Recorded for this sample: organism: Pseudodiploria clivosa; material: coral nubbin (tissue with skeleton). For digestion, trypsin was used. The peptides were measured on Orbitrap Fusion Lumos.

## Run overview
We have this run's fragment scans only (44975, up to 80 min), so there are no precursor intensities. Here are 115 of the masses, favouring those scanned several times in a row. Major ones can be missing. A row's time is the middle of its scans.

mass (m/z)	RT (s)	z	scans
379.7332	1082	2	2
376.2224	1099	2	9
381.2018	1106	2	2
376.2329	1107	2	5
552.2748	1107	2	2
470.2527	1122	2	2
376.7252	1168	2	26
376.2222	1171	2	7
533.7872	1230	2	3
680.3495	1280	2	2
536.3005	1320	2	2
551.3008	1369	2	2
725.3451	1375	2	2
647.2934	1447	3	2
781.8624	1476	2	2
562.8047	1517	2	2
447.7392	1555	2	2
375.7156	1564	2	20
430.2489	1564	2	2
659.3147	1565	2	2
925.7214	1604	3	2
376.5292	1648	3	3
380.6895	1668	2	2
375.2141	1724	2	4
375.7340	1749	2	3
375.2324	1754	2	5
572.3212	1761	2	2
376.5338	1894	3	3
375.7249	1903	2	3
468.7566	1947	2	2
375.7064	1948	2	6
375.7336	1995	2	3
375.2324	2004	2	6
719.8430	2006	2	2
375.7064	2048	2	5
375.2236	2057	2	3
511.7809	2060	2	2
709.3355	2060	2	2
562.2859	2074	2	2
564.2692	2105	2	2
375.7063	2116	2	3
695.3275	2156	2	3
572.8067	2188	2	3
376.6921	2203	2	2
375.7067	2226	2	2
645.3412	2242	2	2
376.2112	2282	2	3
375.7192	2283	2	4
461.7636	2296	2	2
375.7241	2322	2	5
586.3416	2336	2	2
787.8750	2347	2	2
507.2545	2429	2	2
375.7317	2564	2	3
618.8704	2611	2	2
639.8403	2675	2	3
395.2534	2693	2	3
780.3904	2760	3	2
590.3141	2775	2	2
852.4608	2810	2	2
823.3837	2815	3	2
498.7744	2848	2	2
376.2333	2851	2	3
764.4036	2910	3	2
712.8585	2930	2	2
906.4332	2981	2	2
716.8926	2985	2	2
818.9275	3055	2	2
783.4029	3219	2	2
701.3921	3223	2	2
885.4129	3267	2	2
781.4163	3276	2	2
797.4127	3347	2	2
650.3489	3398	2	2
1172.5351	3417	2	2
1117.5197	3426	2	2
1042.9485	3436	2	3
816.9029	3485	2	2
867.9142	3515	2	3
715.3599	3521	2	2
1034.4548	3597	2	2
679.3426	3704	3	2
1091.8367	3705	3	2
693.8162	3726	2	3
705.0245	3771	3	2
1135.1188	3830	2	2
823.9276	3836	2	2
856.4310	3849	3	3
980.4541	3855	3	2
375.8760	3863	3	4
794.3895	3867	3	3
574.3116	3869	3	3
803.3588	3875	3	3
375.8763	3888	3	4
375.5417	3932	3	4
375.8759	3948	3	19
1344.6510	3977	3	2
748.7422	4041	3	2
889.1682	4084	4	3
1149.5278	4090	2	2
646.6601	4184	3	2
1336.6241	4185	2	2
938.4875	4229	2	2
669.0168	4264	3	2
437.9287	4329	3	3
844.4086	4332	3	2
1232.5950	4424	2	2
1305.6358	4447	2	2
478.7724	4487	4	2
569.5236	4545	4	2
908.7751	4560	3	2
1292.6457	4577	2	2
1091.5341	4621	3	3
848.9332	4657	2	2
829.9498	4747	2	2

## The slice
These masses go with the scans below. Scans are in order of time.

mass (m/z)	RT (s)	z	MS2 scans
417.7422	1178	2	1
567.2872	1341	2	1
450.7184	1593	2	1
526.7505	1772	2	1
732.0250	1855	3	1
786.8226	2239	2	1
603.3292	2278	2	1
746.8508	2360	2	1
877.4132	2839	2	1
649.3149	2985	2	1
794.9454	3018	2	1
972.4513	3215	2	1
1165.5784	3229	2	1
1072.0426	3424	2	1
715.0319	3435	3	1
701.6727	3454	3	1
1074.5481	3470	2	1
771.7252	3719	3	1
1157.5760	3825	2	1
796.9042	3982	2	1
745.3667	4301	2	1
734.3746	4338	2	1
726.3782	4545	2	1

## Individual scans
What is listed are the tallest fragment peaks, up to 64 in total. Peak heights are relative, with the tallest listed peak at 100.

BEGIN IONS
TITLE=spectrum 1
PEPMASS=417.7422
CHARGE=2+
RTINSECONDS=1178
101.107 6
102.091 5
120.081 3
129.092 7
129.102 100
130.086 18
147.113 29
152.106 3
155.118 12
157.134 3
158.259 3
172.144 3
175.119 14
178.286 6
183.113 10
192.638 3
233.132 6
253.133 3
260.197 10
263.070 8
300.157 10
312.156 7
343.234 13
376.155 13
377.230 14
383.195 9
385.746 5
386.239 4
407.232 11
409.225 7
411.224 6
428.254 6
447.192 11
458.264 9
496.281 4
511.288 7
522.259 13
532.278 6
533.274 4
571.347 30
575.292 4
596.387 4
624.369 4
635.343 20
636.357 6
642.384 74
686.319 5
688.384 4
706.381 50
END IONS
Peptide matches:
- KALDM[Oxidation]IK - near certain, 99%
Fragment assignments: y1-H2O = 129.102, y6-CH4SO = 642.384, y6 = 706.381, y5-CH4SO = 571.347, y1 = 147.113, y5 = 635.343, y1-NH3 = 130.086, LDM[Oxidation] internal = 376.155, y3-CH4SO = 343.234, y4 = 522.259, ALDM[Oxidation] internal = 447.192, y3 = 407.232, ALD internal = 300.157, b2-NH3 = 183.113, y2 = 260.197, y4-CH4SO = 458.264, parent-NH3++ = 409.225, b5-CH4SO = 511.288, b4-NH3 = 411.224, a1 = 101.107, b4 = 428.254, b5 = 575.292, b6-CH4SO = 624.369, a2 = 172.144

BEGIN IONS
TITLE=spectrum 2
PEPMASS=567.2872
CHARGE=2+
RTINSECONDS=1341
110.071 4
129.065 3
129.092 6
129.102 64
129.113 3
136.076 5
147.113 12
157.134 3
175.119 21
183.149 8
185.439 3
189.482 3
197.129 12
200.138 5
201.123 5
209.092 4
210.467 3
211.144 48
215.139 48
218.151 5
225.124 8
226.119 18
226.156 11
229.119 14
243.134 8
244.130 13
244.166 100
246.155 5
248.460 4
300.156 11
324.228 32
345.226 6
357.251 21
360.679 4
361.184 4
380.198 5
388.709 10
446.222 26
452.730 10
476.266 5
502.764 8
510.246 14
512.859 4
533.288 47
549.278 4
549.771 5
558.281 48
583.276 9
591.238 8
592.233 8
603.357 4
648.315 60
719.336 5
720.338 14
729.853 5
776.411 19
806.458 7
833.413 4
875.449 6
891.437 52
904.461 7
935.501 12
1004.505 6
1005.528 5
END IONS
Peptide matches:
- EIDKN[Deamidated]GMVAR - near certain, 99%
Fragment assignments: y6 = 648.315, y8 = 891.437, parent-H2O++ = 558.281, a2 = 215.139, y5 = 533.288, y8++ = 446.222, y1 = 175.119, y7 = 776.411, ID internal = 229.119, DK internal = 244.130, y7++ = 388.709, b5-H2O = 583.276, b2 = 243.134, b2-H2O = 225.124, y9++ = 502.764, y3 = 345.226, y7-NH3++ = 380.198, ID-CO internal = 201.123, y2 = 246.155, y4 = 476.266, imm. R = 129.113

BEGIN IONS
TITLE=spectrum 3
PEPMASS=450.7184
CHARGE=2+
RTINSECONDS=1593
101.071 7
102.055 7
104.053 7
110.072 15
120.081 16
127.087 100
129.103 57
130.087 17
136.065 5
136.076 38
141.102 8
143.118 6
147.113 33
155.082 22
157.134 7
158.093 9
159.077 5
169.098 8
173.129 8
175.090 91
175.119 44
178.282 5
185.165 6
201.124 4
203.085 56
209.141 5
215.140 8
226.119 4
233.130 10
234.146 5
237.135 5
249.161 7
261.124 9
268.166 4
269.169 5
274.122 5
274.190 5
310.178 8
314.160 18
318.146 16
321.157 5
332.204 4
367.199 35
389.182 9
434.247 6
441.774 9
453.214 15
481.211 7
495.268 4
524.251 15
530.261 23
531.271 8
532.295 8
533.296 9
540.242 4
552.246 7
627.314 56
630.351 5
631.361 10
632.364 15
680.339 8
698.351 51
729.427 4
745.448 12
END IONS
Peptide matches:
- AMAPYGYK - near certain, 99%
Fragment assignments: a2 = 175.090, y1-H2O = 129.103, b2 = 203.085, y5 = 627.314, y6 = 698.351, imm. Y = 136.076, y3 = 367.199, y1 = 147.113, y4 = 530.261, y5++ = 314.160, y1-NH3 = 130.087, PYG internal = 318.146, PY-CO internal = 233.130, APYG internal = 389.182, PY internal = 261.124, AP internal = 169.098, AP-CO internal = 141.102, y2 = 310.178, imm. M = 104.053, PYGY internal = 481.211, b3 = 274.122

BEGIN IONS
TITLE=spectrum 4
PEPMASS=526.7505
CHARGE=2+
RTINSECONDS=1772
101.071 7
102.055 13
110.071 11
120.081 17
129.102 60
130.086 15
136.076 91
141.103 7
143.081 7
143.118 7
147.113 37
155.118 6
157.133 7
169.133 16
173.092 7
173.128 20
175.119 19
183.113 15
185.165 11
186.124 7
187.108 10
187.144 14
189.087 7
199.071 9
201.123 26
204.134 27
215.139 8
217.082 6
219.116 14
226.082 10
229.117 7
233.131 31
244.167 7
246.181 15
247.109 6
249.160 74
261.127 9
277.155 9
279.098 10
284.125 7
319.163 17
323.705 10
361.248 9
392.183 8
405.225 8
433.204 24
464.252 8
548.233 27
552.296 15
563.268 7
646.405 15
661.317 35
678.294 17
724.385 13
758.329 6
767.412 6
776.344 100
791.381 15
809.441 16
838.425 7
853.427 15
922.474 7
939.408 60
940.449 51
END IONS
Peptide matches:
- IYDLDNDGK - near certain, 99%
Fragment assignments: y7 = 776.344, imm. Y = 136.076, a2 = 249.160, y1-H2O = 129.102, y8 = 939.408, y1 = 147.113, y6 = 661.317, y5 = 548.233, y2 = 204.134, DL-CO internal = 201.123, y4 = 433.204, y3 = 319.163, y1-NH3 = 130.086, YD internal = 279.098, y2-NH3 = 187.108, b2 = 277.155, b3 = 392.183, DL internal = 229.117, y2-H2O = 186.124, y7-H2O = 758.329

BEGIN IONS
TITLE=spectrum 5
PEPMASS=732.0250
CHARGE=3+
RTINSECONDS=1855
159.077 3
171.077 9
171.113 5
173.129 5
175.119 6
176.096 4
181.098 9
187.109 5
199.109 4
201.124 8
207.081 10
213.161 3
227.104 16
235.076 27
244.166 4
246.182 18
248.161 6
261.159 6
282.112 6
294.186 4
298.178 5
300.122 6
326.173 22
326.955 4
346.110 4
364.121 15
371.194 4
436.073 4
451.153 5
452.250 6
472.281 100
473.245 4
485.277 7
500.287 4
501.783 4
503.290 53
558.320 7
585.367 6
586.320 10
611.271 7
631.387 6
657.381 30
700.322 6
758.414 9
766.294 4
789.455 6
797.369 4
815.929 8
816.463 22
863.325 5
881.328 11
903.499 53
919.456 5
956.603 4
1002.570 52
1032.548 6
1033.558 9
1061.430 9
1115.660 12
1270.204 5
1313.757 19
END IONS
Peptide matches:
- M[Oxidation]SESLDSDPTIVSGQKPGTTK - near certain, 99%
Fragment assignments: y9 = 903.499, y5 = 503.290, y10 = 1002.570, y13++ = 657.381, b2 = 235.076, y8 = 816.463, y13 = 1313.757, b3 = 364.121, y11 = 1115.660, b8 = 881.328, a2 = 207.081, PT-H2O internal = 181.098, y15++ = 758.414, b10-H2O = 1061.430, b2-CH4SO = 171.077, y16++ = 815.929, SL internal = 201.124, y11++ = 558.320, y5-H2O = 485.277, y9++ = 452.250, b3-CH4SO = 300.122, y2 = 248.161, y6 = 631.387, PT-CO internal = 171.113, SL-CO internal = 173.129, VS internal = 187.109, b4 = 451.153, b8-H2O = 863.325, b7 = 766.294, y10++ = 501.783, PT internal = 199.109, b3-H2O = 346.110, IV internal = 213.161, GT internal = 159.077

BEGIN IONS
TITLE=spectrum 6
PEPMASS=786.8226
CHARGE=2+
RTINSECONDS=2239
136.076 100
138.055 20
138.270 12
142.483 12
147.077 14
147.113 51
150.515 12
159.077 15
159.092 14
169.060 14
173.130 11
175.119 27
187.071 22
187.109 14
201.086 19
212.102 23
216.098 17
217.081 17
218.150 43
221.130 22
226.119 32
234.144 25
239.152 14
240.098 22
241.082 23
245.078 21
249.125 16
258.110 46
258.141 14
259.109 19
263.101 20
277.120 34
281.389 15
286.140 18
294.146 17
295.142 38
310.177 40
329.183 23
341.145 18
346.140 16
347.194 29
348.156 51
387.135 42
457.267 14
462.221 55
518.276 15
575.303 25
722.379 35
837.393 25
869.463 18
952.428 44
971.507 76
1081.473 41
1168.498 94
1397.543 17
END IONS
Peptide matches:
- EGAM[Oxidation]SEDDFIDEAK - near certain, 99%
Fragment assignments: y10 = 1168.498, y4 = 462.221, y1 = 147.113, b3 = 258.110, y8 = 952.428, y2 = 218.150, b4-H2O = 387.135, y9 = 1081.473, y6 = 722.379, y3 = 347.194, y5 = 575.303, y7 = 837.393, y3-H2O = 329.183, b2 = 187.071, b3-H2O = 240.098, ED internal = 245.078, DF internal = 263.101, EA internal = 201.086, b4-CH4SO = 341.145, SE internal = 217.081, a2 = 159.077, b2-H2O = 169.060

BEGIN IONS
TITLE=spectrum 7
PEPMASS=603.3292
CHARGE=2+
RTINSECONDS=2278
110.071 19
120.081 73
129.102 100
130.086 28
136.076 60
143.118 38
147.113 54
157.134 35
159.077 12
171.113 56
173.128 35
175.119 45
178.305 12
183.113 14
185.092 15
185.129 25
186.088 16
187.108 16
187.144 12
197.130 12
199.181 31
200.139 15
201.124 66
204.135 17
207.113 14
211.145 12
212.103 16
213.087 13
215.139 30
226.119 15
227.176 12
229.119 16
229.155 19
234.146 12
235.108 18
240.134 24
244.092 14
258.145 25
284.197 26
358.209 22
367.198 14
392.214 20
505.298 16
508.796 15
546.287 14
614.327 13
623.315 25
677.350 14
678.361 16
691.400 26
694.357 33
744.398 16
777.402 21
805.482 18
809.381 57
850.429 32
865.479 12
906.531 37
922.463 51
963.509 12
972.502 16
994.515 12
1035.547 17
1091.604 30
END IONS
Peptide matches:
- VAILDAGAQYGK - near certain, 98%
Fragment assignments: y1-H2O = 129.102, imm. Y = 136.076, y8 = 809.381, b2 = 171.113, y1 = 147.113, y9 = 922.463, a2 = 143.118, y7 = 694.357, y1-NH3 = 130.086, b3 = 284.197, y6 = 623.315, y10 = 1035.547, y2 = 204.135, y2-NH3 = 187.108, DAG internal = 244.092, y3 = 367.198

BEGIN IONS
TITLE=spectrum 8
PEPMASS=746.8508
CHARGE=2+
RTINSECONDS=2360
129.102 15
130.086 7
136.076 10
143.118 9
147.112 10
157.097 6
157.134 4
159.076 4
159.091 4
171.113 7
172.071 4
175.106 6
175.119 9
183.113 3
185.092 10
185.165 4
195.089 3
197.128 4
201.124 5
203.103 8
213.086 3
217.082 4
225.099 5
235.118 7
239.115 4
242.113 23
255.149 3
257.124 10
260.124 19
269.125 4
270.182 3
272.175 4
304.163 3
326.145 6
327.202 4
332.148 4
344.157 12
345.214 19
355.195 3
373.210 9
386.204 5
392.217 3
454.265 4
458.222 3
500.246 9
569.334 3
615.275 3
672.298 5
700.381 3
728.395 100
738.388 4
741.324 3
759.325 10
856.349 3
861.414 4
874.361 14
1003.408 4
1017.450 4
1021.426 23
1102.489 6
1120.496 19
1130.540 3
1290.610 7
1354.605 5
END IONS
Peptide matches:
- TTGIVFDSGDGVSHT - near certain, 99%
Fragment assignments: y10 = 1021.426, b3-H2O = 242.113, y11 = 1120.496, b3 = 260.124, a4 = 345.214, GV-CO internal = 129.102, y9 = 874.361, y3 = 344.157, y8 = 759.325, b2-H2O = 185.092, y2 = 257.124, GI-CO internal = 143.118, y5 = 500.246, b4 = 373.210, b2 = 203.103, y13 = 1290.610, GI internal = 171.113, a2 = 175.106, y3-H2O = 326.145, y11-H2O = 1102.489, GV internal = 157.097, y7 = 672.298, SH internal = 225.099, TG internal = 159.076, y2-H2O = 239.115, y10-H2O = 1003.408, b5-H2O = 454.265, y9-H2O = 856.349, y6 = 615.275, y8-H2O = 741.324, GIV internal = 270.182, b4-H2O = 355.195

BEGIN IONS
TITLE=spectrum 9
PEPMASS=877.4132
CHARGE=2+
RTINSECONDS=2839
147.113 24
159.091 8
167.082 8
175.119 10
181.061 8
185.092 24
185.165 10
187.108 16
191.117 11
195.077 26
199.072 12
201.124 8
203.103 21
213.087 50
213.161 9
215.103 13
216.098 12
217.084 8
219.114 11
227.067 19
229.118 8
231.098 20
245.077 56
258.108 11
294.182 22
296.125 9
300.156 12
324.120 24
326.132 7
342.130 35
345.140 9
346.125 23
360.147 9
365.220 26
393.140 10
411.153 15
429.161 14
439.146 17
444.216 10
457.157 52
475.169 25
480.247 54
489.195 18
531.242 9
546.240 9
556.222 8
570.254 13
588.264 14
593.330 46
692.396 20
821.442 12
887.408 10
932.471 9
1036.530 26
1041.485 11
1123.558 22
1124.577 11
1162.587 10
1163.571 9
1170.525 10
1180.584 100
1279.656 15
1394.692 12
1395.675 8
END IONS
Peptide matches:
- ETEN[Deamidated]VGSSQEVIN[Deamidated]AFK - near certain, 99%
Fragment assignments: y11 = 1180.584, EN[Deamidated] internal = 245.077, y4 = 480.247, b4-H2O = 457.157, b2-H2O = 213.087, y5 = 593.330, b3-H2O = 342.130, y3 = 365.220, y9 = 1036.530, b4 = 475.169, y1 = 147.113, TEN[Deamidated] internal = 346.125, y10 = 1123.558, y2 = 294.182, a2 = 203.103, b2 = 231.098, y6 = 692.396, EN[Deamidated]-H2O internal = 227.067, N[Deamidated]V-CO internal = 187.108, y12 = 1279.656, N[Deamidated]V internal = 215.103, y13 = 1394.692, y7 = 821.442, IN[Deamidated]A internal = 300.156, SQ internal = 216.098, AF-CO internal = 191.117, QE internal = 258.108, AF internal = 219.114, VI-CO internal = 185.165, y11-H2O = 1162.587, VI internal = 213.161, y8-NH3 = 932.471, SQE internal = 345.140, EV-CO internal = 201.124, EV internal = 229.118, b5-H2O = 556.222, EN[Deamidated]-CO internal = 217.084

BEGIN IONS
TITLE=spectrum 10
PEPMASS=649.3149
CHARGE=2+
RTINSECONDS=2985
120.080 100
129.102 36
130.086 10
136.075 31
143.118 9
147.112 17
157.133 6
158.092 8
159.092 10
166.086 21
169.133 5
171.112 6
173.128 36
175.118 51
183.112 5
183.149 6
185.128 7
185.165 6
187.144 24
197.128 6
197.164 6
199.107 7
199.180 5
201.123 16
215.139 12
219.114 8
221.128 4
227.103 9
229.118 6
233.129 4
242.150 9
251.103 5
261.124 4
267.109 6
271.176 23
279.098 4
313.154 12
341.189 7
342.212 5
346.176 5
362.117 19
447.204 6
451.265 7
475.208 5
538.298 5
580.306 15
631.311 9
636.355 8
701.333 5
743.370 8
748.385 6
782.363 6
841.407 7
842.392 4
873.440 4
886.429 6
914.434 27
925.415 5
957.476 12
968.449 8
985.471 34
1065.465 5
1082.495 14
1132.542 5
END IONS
Peptide matches:
- TLVHEYGGGAFF - near certain, 99%
Fragment assignments: imm. F = 120.080, b10 = 985.471, imm. Y = 136.075, b9 = 914.434, a2 = 187.144, y1 = 166.086, b5 = 580.306, y2 = 313.154, a10 = 957.476, b2 = 215.139, b6 = 743.370, b4 = 451.265, b2-H2O = 197.128, b11 = 1132.542

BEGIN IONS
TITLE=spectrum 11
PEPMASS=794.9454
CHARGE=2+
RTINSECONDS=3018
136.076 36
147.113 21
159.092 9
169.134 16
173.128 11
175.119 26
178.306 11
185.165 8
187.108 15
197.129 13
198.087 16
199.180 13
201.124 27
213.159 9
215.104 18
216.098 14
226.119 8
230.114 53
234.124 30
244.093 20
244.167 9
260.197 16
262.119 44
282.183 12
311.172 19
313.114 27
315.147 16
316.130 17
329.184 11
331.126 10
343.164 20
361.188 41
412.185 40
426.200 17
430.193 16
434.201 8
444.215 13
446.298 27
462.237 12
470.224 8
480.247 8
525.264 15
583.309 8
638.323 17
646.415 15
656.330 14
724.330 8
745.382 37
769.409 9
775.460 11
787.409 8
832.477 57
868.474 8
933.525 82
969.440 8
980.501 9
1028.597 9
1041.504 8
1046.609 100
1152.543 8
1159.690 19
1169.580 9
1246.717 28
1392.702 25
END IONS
Peptide matches:
- VDQSILTGE[Methyl]SVSVIK - long shot, 35%
Fragment assignments: y10 = 1046.609, y9 = 933.525, y8 = 832.477, b4-H2O = 412.185, y12 = 1246.717, y4 = 446.298, DQS-H2O internal = 313.114, y1 = 147.113, b3 = 343.164, QSI-H2O internal = 311.172, y11 = 1159.690, b2 = 215.104, b4 = 430.193, y2 = 260.197, a2 = 187.108, b5-H2O = 525.264, QSI internal = 329.184, y7 = 775.460, DQS internal = 331.126, y10-H2O = 1028.597

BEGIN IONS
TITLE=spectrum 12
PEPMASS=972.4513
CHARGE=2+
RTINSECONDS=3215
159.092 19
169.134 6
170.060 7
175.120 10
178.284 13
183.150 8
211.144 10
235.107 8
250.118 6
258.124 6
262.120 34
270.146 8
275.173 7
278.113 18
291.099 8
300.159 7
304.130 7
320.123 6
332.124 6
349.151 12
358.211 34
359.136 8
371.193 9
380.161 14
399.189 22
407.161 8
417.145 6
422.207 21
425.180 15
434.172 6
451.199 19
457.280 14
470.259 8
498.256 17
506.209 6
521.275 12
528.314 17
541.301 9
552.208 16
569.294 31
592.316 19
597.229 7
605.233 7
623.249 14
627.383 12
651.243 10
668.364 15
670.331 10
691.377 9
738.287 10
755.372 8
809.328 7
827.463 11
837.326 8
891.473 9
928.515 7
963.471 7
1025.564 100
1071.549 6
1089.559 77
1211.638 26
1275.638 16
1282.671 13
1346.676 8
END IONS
Peptide matches:
- GDFNYAWPTSEVAVMGAK isolated at M+1 - very likely, 85%
Fragment assignments: y11 = 1089.559, imm. W = 159.092, y12 = 1275.638, FNY internal = 425.180, NYA internal = 349.151, b6-NH3 = 651.243, y14++ = 755.372, b7-NH3 = 837.326, y13 = 1346.676, b5 = 597.229, y3 = 275.173, b3 = 320.123, y11-H2O = 1071.549

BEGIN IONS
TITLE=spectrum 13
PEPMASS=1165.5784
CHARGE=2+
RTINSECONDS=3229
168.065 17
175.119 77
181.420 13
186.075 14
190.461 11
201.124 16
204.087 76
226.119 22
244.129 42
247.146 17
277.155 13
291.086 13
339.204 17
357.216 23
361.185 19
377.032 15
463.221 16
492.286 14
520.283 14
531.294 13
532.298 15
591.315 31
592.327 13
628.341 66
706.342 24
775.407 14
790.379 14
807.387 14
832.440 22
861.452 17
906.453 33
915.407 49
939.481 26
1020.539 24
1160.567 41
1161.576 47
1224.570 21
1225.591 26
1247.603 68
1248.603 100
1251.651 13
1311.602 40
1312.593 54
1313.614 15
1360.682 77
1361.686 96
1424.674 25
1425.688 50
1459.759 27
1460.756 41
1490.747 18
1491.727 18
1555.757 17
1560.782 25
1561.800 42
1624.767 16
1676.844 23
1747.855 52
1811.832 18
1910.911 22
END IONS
Peptide matches:
- KDLYAN[Deamidated]TVLSGGSTM[Oxidation]FPGIADR - very likely, 95%
Fragment assignments: y13-CH4SO 13C = 1248.603, y14-CH4SO 13C = 1361.686, y14-CH4SO = 1360.682, y1 = 175.119, y13-CH4SO = 1247.603, y6 = 628.341, y12-CH4SO 13C = 1161.576, b2 = 244.129, y12-CH4SO = 1160.567, y15-CH4SO 13C = 1460.756, y13 = 1311.602, b8 = 906.453, b5 = 591.315, y15-CH4SO = 1459.759, y14 = 1424.674, b6 = 706.342, b3 = 357.216, b2-H2O = 226.119, y12 = 1224.570, y3 = 361.185, b15-CH4SO = 1491.727, b3-H2O = 339.204, b15 = 1555.757, DLYA internal = 463.221, b7 = 807.387, a4 = 492.286, b4 = 520.283, y7 = 775.407, y5 = 531.294

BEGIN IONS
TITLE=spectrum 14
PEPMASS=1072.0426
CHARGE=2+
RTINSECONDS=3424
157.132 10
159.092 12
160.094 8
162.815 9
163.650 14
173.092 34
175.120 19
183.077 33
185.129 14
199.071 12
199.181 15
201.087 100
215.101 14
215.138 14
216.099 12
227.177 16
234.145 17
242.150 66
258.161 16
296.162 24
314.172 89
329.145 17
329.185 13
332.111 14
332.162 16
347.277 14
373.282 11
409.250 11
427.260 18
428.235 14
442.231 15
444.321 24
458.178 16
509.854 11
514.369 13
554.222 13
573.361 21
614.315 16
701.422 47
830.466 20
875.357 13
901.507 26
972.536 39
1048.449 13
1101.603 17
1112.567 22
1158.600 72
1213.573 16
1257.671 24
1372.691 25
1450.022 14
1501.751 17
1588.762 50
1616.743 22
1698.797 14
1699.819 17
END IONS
Peptide matches:
- EAIIQSEDVGEAAEGAEALIK - near certain, 99%
Fragment assignments: b2 = 201.087, b3 = 314.172, y12 = 1158.600, IQ internal = 242.150, y16 = 1588.762, y7 = 701.422, y10 = 972.536, a2 = 173.092, b2-H2O = 183.077, y9 = 901.507, y14 = 1372.691, y13 = 1257.671, y4 = 444.321, b3-H2O = 296.162, y5 = 573.361, y8 = 830.466, b4 = 427.260, GEAA internal = 329.145, y15 = 1501.751, y17-NH3 = 1699.819, II internal = 227.177, II-CO internal = 199.181, AI internal = 185.129, SED internal = 332.111, DV internal = 215.101, y17-H2O = 1698.797, IQS internal = 329.185, QS internal = 216.099, y3 = 373.282, b4-H2O = 409.250

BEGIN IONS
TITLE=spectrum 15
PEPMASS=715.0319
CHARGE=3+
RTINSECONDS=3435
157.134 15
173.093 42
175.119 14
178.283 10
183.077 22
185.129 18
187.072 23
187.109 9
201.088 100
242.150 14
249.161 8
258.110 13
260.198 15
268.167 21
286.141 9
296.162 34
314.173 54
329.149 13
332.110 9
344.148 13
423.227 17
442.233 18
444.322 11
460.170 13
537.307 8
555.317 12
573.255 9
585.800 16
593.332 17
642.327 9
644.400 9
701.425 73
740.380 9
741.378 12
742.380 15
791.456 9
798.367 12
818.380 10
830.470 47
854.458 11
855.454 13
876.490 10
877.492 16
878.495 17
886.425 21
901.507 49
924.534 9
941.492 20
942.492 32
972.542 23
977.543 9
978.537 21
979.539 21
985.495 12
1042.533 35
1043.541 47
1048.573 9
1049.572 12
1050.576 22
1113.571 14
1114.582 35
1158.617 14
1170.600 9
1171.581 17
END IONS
The same neutral mass as scan 14, at another charge and at about the same time. Recurring here: scan 14's b2, b3, y4, y7, y8, y9, y10 and y12.
Peptide matches:
- EAIIQSEDVGEAAEGAEALIK - near certain, 99%
Fragment assignments: b2 = 201.088, y7 = 701.425, b3 = 314.173, y9 = 901.507, y8 = 830.470, a2 = 173.093, b3-H2O = 296.162, GE internal = 187.072, y10 = 972.542, b2-H2O = 183.077, b8 = 886.425, AI internal = 185.129, y2 = 260.198, y15-H2O++ = 742.380, AI-CO internal = 157.134, IQ internal = 242.150, y12 = 1158.617, QSED internal = 460.170, GEAA internal = 329.149, EDV internal = 344.148, GEA internal = 258.110, b9 = 985.495, b5 = 555.317, y4 = 444.322, VGE internal = 286.141, SED internal = 332.110, y6 = 644.400, b5-H2O = 537.307

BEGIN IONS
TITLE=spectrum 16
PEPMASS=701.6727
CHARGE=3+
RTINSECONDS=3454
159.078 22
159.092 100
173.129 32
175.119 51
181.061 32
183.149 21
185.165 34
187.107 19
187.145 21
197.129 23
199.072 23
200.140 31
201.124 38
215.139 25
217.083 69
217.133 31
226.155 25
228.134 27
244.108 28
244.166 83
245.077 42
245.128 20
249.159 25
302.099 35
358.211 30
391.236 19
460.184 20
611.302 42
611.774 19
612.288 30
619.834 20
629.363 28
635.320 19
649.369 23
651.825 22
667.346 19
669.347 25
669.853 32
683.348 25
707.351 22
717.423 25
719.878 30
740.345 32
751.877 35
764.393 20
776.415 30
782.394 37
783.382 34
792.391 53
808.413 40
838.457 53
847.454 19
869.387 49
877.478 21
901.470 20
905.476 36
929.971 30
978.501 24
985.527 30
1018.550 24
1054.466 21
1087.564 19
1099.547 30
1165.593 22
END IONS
Peptide matches:
- VAHLDILDTAGQEEFSAMR - likely, 75%
Fragment assignments: y1 = 175.119, y7 = 869.387, y5 = 611.302, y6 = 740.345, b6 = 649.369, b8 = 877.478, y9 = 1054.466

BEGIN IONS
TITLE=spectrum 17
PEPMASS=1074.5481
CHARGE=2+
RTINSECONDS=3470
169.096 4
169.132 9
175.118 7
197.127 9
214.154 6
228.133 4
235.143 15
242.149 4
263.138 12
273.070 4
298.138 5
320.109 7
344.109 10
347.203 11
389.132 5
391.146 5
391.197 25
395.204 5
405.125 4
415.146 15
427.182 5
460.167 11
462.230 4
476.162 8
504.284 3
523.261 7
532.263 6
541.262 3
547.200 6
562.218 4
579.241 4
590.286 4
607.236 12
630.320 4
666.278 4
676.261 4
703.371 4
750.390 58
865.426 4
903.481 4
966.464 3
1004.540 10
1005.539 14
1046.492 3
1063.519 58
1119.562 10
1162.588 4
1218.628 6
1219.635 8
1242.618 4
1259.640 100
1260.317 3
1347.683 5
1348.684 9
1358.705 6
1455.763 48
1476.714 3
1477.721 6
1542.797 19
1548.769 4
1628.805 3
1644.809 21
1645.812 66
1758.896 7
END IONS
Peptide matches:
- YVQLPAEEVDTSLLQDATR - near certain, 99%
Fragment assignments: b3 = 391.197, y15 = 1644.809, a2 = 235.143, b2 = 263.138, y3 = 347.203, y9 = 1004.540, y10 = 1119.562, y11 13C = 1219.635, y1 = 175.118, y11 = 1218.628, y13 13C = 1477.721, y12 = 1347.683, y4 = 462.230, y8 = 903.481, y6 = 703.371, y5 = 590.286, y13 = 1476.714, b4 = 504.284

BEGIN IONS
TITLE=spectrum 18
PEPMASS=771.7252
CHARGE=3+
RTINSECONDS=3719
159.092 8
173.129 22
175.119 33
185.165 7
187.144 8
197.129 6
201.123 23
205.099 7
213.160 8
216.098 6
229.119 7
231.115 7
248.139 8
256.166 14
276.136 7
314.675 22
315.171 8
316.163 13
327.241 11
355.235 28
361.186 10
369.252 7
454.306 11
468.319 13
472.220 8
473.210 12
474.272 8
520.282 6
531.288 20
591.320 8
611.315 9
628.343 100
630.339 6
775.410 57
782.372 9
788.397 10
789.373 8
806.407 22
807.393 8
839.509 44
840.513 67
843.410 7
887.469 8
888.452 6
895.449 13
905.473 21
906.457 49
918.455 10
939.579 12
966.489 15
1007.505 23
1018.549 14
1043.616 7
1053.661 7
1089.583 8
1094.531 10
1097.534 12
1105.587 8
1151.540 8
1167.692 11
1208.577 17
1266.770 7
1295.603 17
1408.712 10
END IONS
Against scan 13, this peptide measures about 16.99 Da lighter. The peaks in common include scan 13's b4, b5, y1, y3, y5, y6 and y7.
Peptide matches:
- KDLYANTVLSGGSTMFPGIADR - near certain, 99%
Fragment assignments: y6 = 628.343, y7 = 775.410, y8 = 906.457, y1 = 175.119, TV internal = 201.123, y9 = 1007.505, TV-CO internal = 173.129, b7 = 806.407, y6++ = 314.675, b8 = 905.473, y5 = 531.288, y12 = 1208.577, y13 = 1295.603, b9 = 1018.549, b7-H2O = 788.397, y10 = 1094.531, y14 = 1408.712, y3 = 361.186, y6-NH3 = 611.315, y11 = 1151.540, y4 = 474.272, b10 = 1105.587, b5 = 591.320, b8-H2O = 887.469, b7-NH3 = 789.373, VL internal = 213.160, VL-CO internal = 185.165, b16++ = 843.410, y4-NH3++ = 229.119, b4 = 520.282, b8-NH3 = 888.452, NT internal = 216.098

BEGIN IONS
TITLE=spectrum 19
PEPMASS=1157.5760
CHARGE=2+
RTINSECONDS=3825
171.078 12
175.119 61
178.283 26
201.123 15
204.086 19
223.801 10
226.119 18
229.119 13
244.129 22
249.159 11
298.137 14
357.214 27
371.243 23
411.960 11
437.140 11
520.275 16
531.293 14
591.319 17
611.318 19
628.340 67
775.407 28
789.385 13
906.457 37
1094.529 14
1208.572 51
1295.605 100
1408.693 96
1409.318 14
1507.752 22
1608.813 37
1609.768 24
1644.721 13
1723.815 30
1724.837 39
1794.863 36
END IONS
Against scan 18, the neutral mass is about 0.98 Da heavier. Shared peaks include that scan's b5, y1, y5, y6, y7, y10, y12 and y13. Moved by the same mass: that scan's b8 to 906.457.
Peptide matches:
- KDLYAN[Deamidated]TVLSGGSTMFPGIADR - very likely, 95%
Fragment assignments: y13 = 1295.605, b14 = 1408.693, y6 = 628.340, y1 = 175.119, y12 = 1208.572, b8 = 906.457, y16 = 1608.813, y18 = 1794.863, y17 = 1723.815, y7 = 775.407, b3 = 357.214, b2 = 244.129, y15 = 1507.752, y6-NH3 = 611.318, b2-H2O = 226.119, b5 = 591.319, b4 = 520.275, TV internal = 201.123, y5 = 531.293, y10 = 1094.529, b7-H2O = 789.385, DL internal = 229.119

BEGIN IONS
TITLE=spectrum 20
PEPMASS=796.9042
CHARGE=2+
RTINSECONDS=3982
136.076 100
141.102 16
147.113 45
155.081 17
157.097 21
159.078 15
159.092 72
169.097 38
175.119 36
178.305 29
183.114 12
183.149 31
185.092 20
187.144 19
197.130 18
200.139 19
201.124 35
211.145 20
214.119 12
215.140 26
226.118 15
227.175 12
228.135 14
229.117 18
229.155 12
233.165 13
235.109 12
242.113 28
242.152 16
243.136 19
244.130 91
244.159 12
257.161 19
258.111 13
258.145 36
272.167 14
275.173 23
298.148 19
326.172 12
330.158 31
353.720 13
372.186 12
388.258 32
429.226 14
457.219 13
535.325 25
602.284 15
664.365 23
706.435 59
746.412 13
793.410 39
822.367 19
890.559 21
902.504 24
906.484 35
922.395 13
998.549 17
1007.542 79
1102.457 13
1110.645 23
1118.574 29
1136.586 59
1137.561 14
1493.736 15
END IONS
Peptide matches:
- VGGGWETLEEFLQK - near certain, 99%
Fragment assignments: y8 = 1007.542, imm. W = 159.092, y9 = 1136.586, y1 = 147.113, y6 = 793.410, y2-NH3 = 258.145, y3 = 388.258, y9-H2O = 1118.574, y4 = 535.325, y2 = 275.173, y5 = 664.365, b2 = 157.097, y2-H2O = 257.161, y13 = 1493.736, a5 = 429.226, b5 = 457.219, b3 = 214.119

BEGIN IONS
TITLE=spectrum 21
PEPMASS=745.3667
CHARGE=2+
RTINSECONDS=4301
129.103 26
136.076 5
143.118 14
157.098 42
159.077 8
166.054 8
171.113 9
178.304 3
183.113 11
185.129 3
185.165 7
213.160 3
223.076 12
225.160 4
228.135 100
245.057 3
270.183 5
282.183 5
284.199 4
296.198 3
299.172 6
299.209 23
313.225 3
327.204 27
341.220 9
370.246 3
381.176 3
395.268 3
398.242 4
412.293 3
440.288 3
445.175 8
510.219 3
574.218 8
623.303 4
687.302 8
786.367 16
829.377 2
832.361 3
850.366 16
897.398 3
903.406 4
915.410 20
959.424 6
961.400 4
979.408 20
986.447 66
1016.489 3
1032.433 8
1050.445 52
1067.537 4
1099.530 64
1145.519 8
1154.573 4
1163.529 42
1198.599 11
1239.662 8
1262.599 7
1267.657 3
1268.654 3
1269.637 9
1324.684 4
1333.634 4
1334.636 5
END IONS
Peptide matches:
- GVAVIAEYLESLGM[Oxidation] plus a sodium ion in place of a proton (+21.982 Da), site not determined - very likely, 90%
Fragment assignments: b3 = 228.135, y9-CH4SO = 986.447, y10-CH4SO = 1099.530, y9 = 1050.445, b2 = 157.098, y10 = 1163.529, b4 = 327.204, a2 = 129.103, a4 = 299.209, y8-CH4SO = 915.410, y8 = 979.408, y7 = 850.366, y7-CH4SO = 786.367, VA-CO internal = 143.118, y2 = 223.076, y11-CH4SO = 1198.599, y12-CH4SO = 1269.637, VA internal = 171.113, a12 = 1239.662, y5 = 574.218, y1 = 166.054, y9-H2O = 1032.433, y10-H2O = 1145.519, y6 = 687.302, y2-CH4SO = 159.077, y11 = 1262.599, VI-CO internal = 185.165, y12 13C = 1334.636, imm. Y = 136.076, VAV internal = 270.183, AVI internal = 284.199, b11 = 1154.573, y12 = 1333.634, y8-H2O = 961.400, b10 = 1067.537, y6-CH4SO = 623.303, b13 = 1324.684, VI internal = 213.160, y5-CH4SO = 510.219, y7-H2O = 832.361, a5 = 412.293, b5 = 440.288, b12 13C = 1268.654, b12 = 1267.657, IA internal = 185.129

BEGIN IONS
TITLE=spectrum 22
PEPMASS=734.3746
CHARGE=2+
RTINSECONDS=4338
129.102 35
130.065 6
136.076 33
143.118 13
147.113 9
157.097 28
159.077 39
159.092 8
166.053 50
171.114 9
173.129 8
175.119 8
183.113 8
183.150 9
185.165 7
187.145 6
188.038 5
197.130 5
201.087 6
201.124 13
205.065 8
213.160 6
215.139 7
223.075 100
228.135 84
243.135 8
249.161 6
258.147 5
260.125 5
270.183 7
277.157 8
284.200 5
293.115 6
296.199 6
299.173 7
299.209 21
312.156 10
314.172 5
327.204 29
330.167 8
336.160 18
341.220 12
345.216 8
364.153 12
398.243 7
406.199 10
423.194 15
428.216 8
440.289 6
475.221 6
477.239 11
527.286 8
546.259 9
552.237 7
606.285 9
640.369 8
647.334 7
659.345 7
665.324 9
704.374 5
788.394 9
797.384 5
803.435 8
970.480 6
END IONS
Against scan 21, the neutral mass is about 21.98 Da lighter. Recurring here: scan 21's b2, b3, b4, b5, y1 and y2. Moved by the same mass: that scan's y5 to 552.237, y6 to 665.324.
Peptide matches:
- GVAVIAEYLESLGM[Oxidation] - near certain, 99%
Fragment assignments: y2 = 223.075, b3 = 228.135, y1 = 166.053, y2-CH4SO = 159.077, a2 = 129.102, imm. Y = 136.076, b4 = 327.204, b2 = 157.097, a4 = 299.209, y3 = 336.160, y4 = 423.194, SL internal = 201.124, VA-CO internal = 143.118, AEY internal = 364.153, IAEY internal = 477.239, EYL internal = 406.199, LES-H2O internal = 312.156, VA internal = 171.114, y6 = 665.324, SL-H2O internal = 183.113, LES internal = 330.167, SL-CO internal = 173.129, YL internal = 277.157, y2-H2O = 205.065, LE internal = 243.135, b8 = 803.435, b7 = 640.369, VI-CO internal = 185.165, y5 = 552.237, VAV internal = 270.183, LE-CO internal = 215.139, YL-CO internal = 249.161, b5 = 440.289, VI internal = 213.160, AE internal = 201.087, EY internal = 293.115, SLG internal = 258.147, IAE internal = 314.172, AVI internal = 284.200

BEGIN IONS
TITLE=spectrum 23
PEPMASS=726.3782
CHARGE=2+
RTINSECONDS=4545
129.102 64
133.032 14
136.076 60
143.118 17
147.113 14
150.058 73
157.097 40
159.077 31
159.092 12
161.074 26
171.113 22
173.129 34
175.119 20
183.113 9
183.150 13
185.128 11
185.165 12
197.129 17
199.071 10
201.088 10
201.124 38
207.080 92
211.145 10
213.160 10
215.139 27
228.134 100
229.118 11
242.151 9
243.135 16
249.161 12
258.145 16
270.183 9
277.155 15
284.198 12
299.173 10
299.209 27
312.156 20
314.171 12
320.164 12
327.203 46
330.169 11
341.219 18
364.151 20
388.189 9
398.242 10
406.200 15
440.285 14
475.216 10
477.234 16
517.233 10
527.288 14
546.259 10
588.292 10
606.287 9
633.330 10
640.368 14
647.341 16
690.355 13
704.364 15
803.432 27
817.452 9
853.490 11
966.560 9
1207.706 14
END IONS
Compared with scan 22, the neutral mass is about 15.99 Da lighter. Recurring here: scan 22's b2, b3, b4, b5, b7 and b8. Shifted by that mass: that scan's y1 to 150.058, y2 to 207.080, y3 to 320.164.
Peptide matches:
- GVAVIAEYLESLGM - near certain, 99%
Fragment assignments: b3 = 228.134, y2 = 207.080, y1 = 150.058, a2 = 129.102, imm. Y = 136.076, b4 = 327.203, b2 = 157.097, SL internal = 201.124, SL-CO internal = 173.129, LE-CO internal = 215.139, b8 = 803.432, a4 = 299.209, VA internal = 171.113, LES-H2O internal = 312.156, AEY internal = 364.151, VA-CO internal = 143.118, SLG internal = 258.145, LE internal = 243.135, IAEY internal = 477.234, YL internal = 277.155, EYL internal = 406.200, b7 = 640.368, b5 = 440.285, VI-CO internal = 185.165, YL-CO internal = 249.161, y3 = 320.164, AVI internal = 284.198, IAE internal = 314.171, LES internal = 330.169, IA internal = 185.128, AE internal = 201.088, VI internal = 213.160, SL-H2O internal = 183.113, EYL-H2O internal = 388.189, VAV internal = 270.183

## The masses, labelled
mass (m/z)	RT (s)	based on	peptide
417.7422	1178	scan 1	KALDM[Oxidation]IK
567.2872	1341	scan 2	EIDKN[Deamidated]GMVAR
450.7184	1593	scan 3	AMAPYGYK
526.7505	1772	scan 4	IYDLDNDGK
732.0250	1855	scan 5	M[Oxidation]SESLDSDPTIVSGQKPGTTK
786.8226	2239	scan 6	EGAM[Oxidation]SEDDFIDEAK
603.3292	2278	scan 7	VAILDAGAQYGK
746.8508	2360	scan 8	TTGIVFDSGDGVSHT
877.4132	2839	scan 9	ETEN[Deamidated]VGSSQEVIN[Deamidated]AFK
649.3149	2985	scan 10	TLVHEYGGGAFF
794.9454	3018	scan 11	VDQSILTGE[Methyl]SVSVIK (only a guess)
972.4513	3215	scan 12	GDFNYAWPTSEVAVMGAK isolated at M+1
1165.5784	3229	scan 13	KDLYAN[Deamidated]TVLSGGSTM[Oxidation]FPGIADR
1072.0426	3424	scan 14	EAIIQSEDVGEAAEGAEALIK
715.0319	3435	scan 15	EAIIQSEDVGEAAEGAEALIK
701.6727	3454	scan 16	VAHLDILDTAGQEEFSAMR (uncertain)
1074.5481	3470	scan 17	YVQLPAEEVDTSLLQDATR
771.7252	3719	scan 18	KDLYANTVLSGGSTMFPGIADR
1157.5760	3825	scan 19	KDLYAN[Deamidated]TVLSGGSTMFPGIADR
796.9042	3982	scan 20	VGGGWETLEEFLQK
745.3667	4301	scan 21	GVAVIAEYLESLGM[Oxidation] with a sodium ion in place of a proton (+21.982 Da); the site is not settled
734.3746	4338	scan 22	GVAVIAEYLESLGM[Oxidation]
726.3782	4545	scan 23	GVAVIAEYLESLGM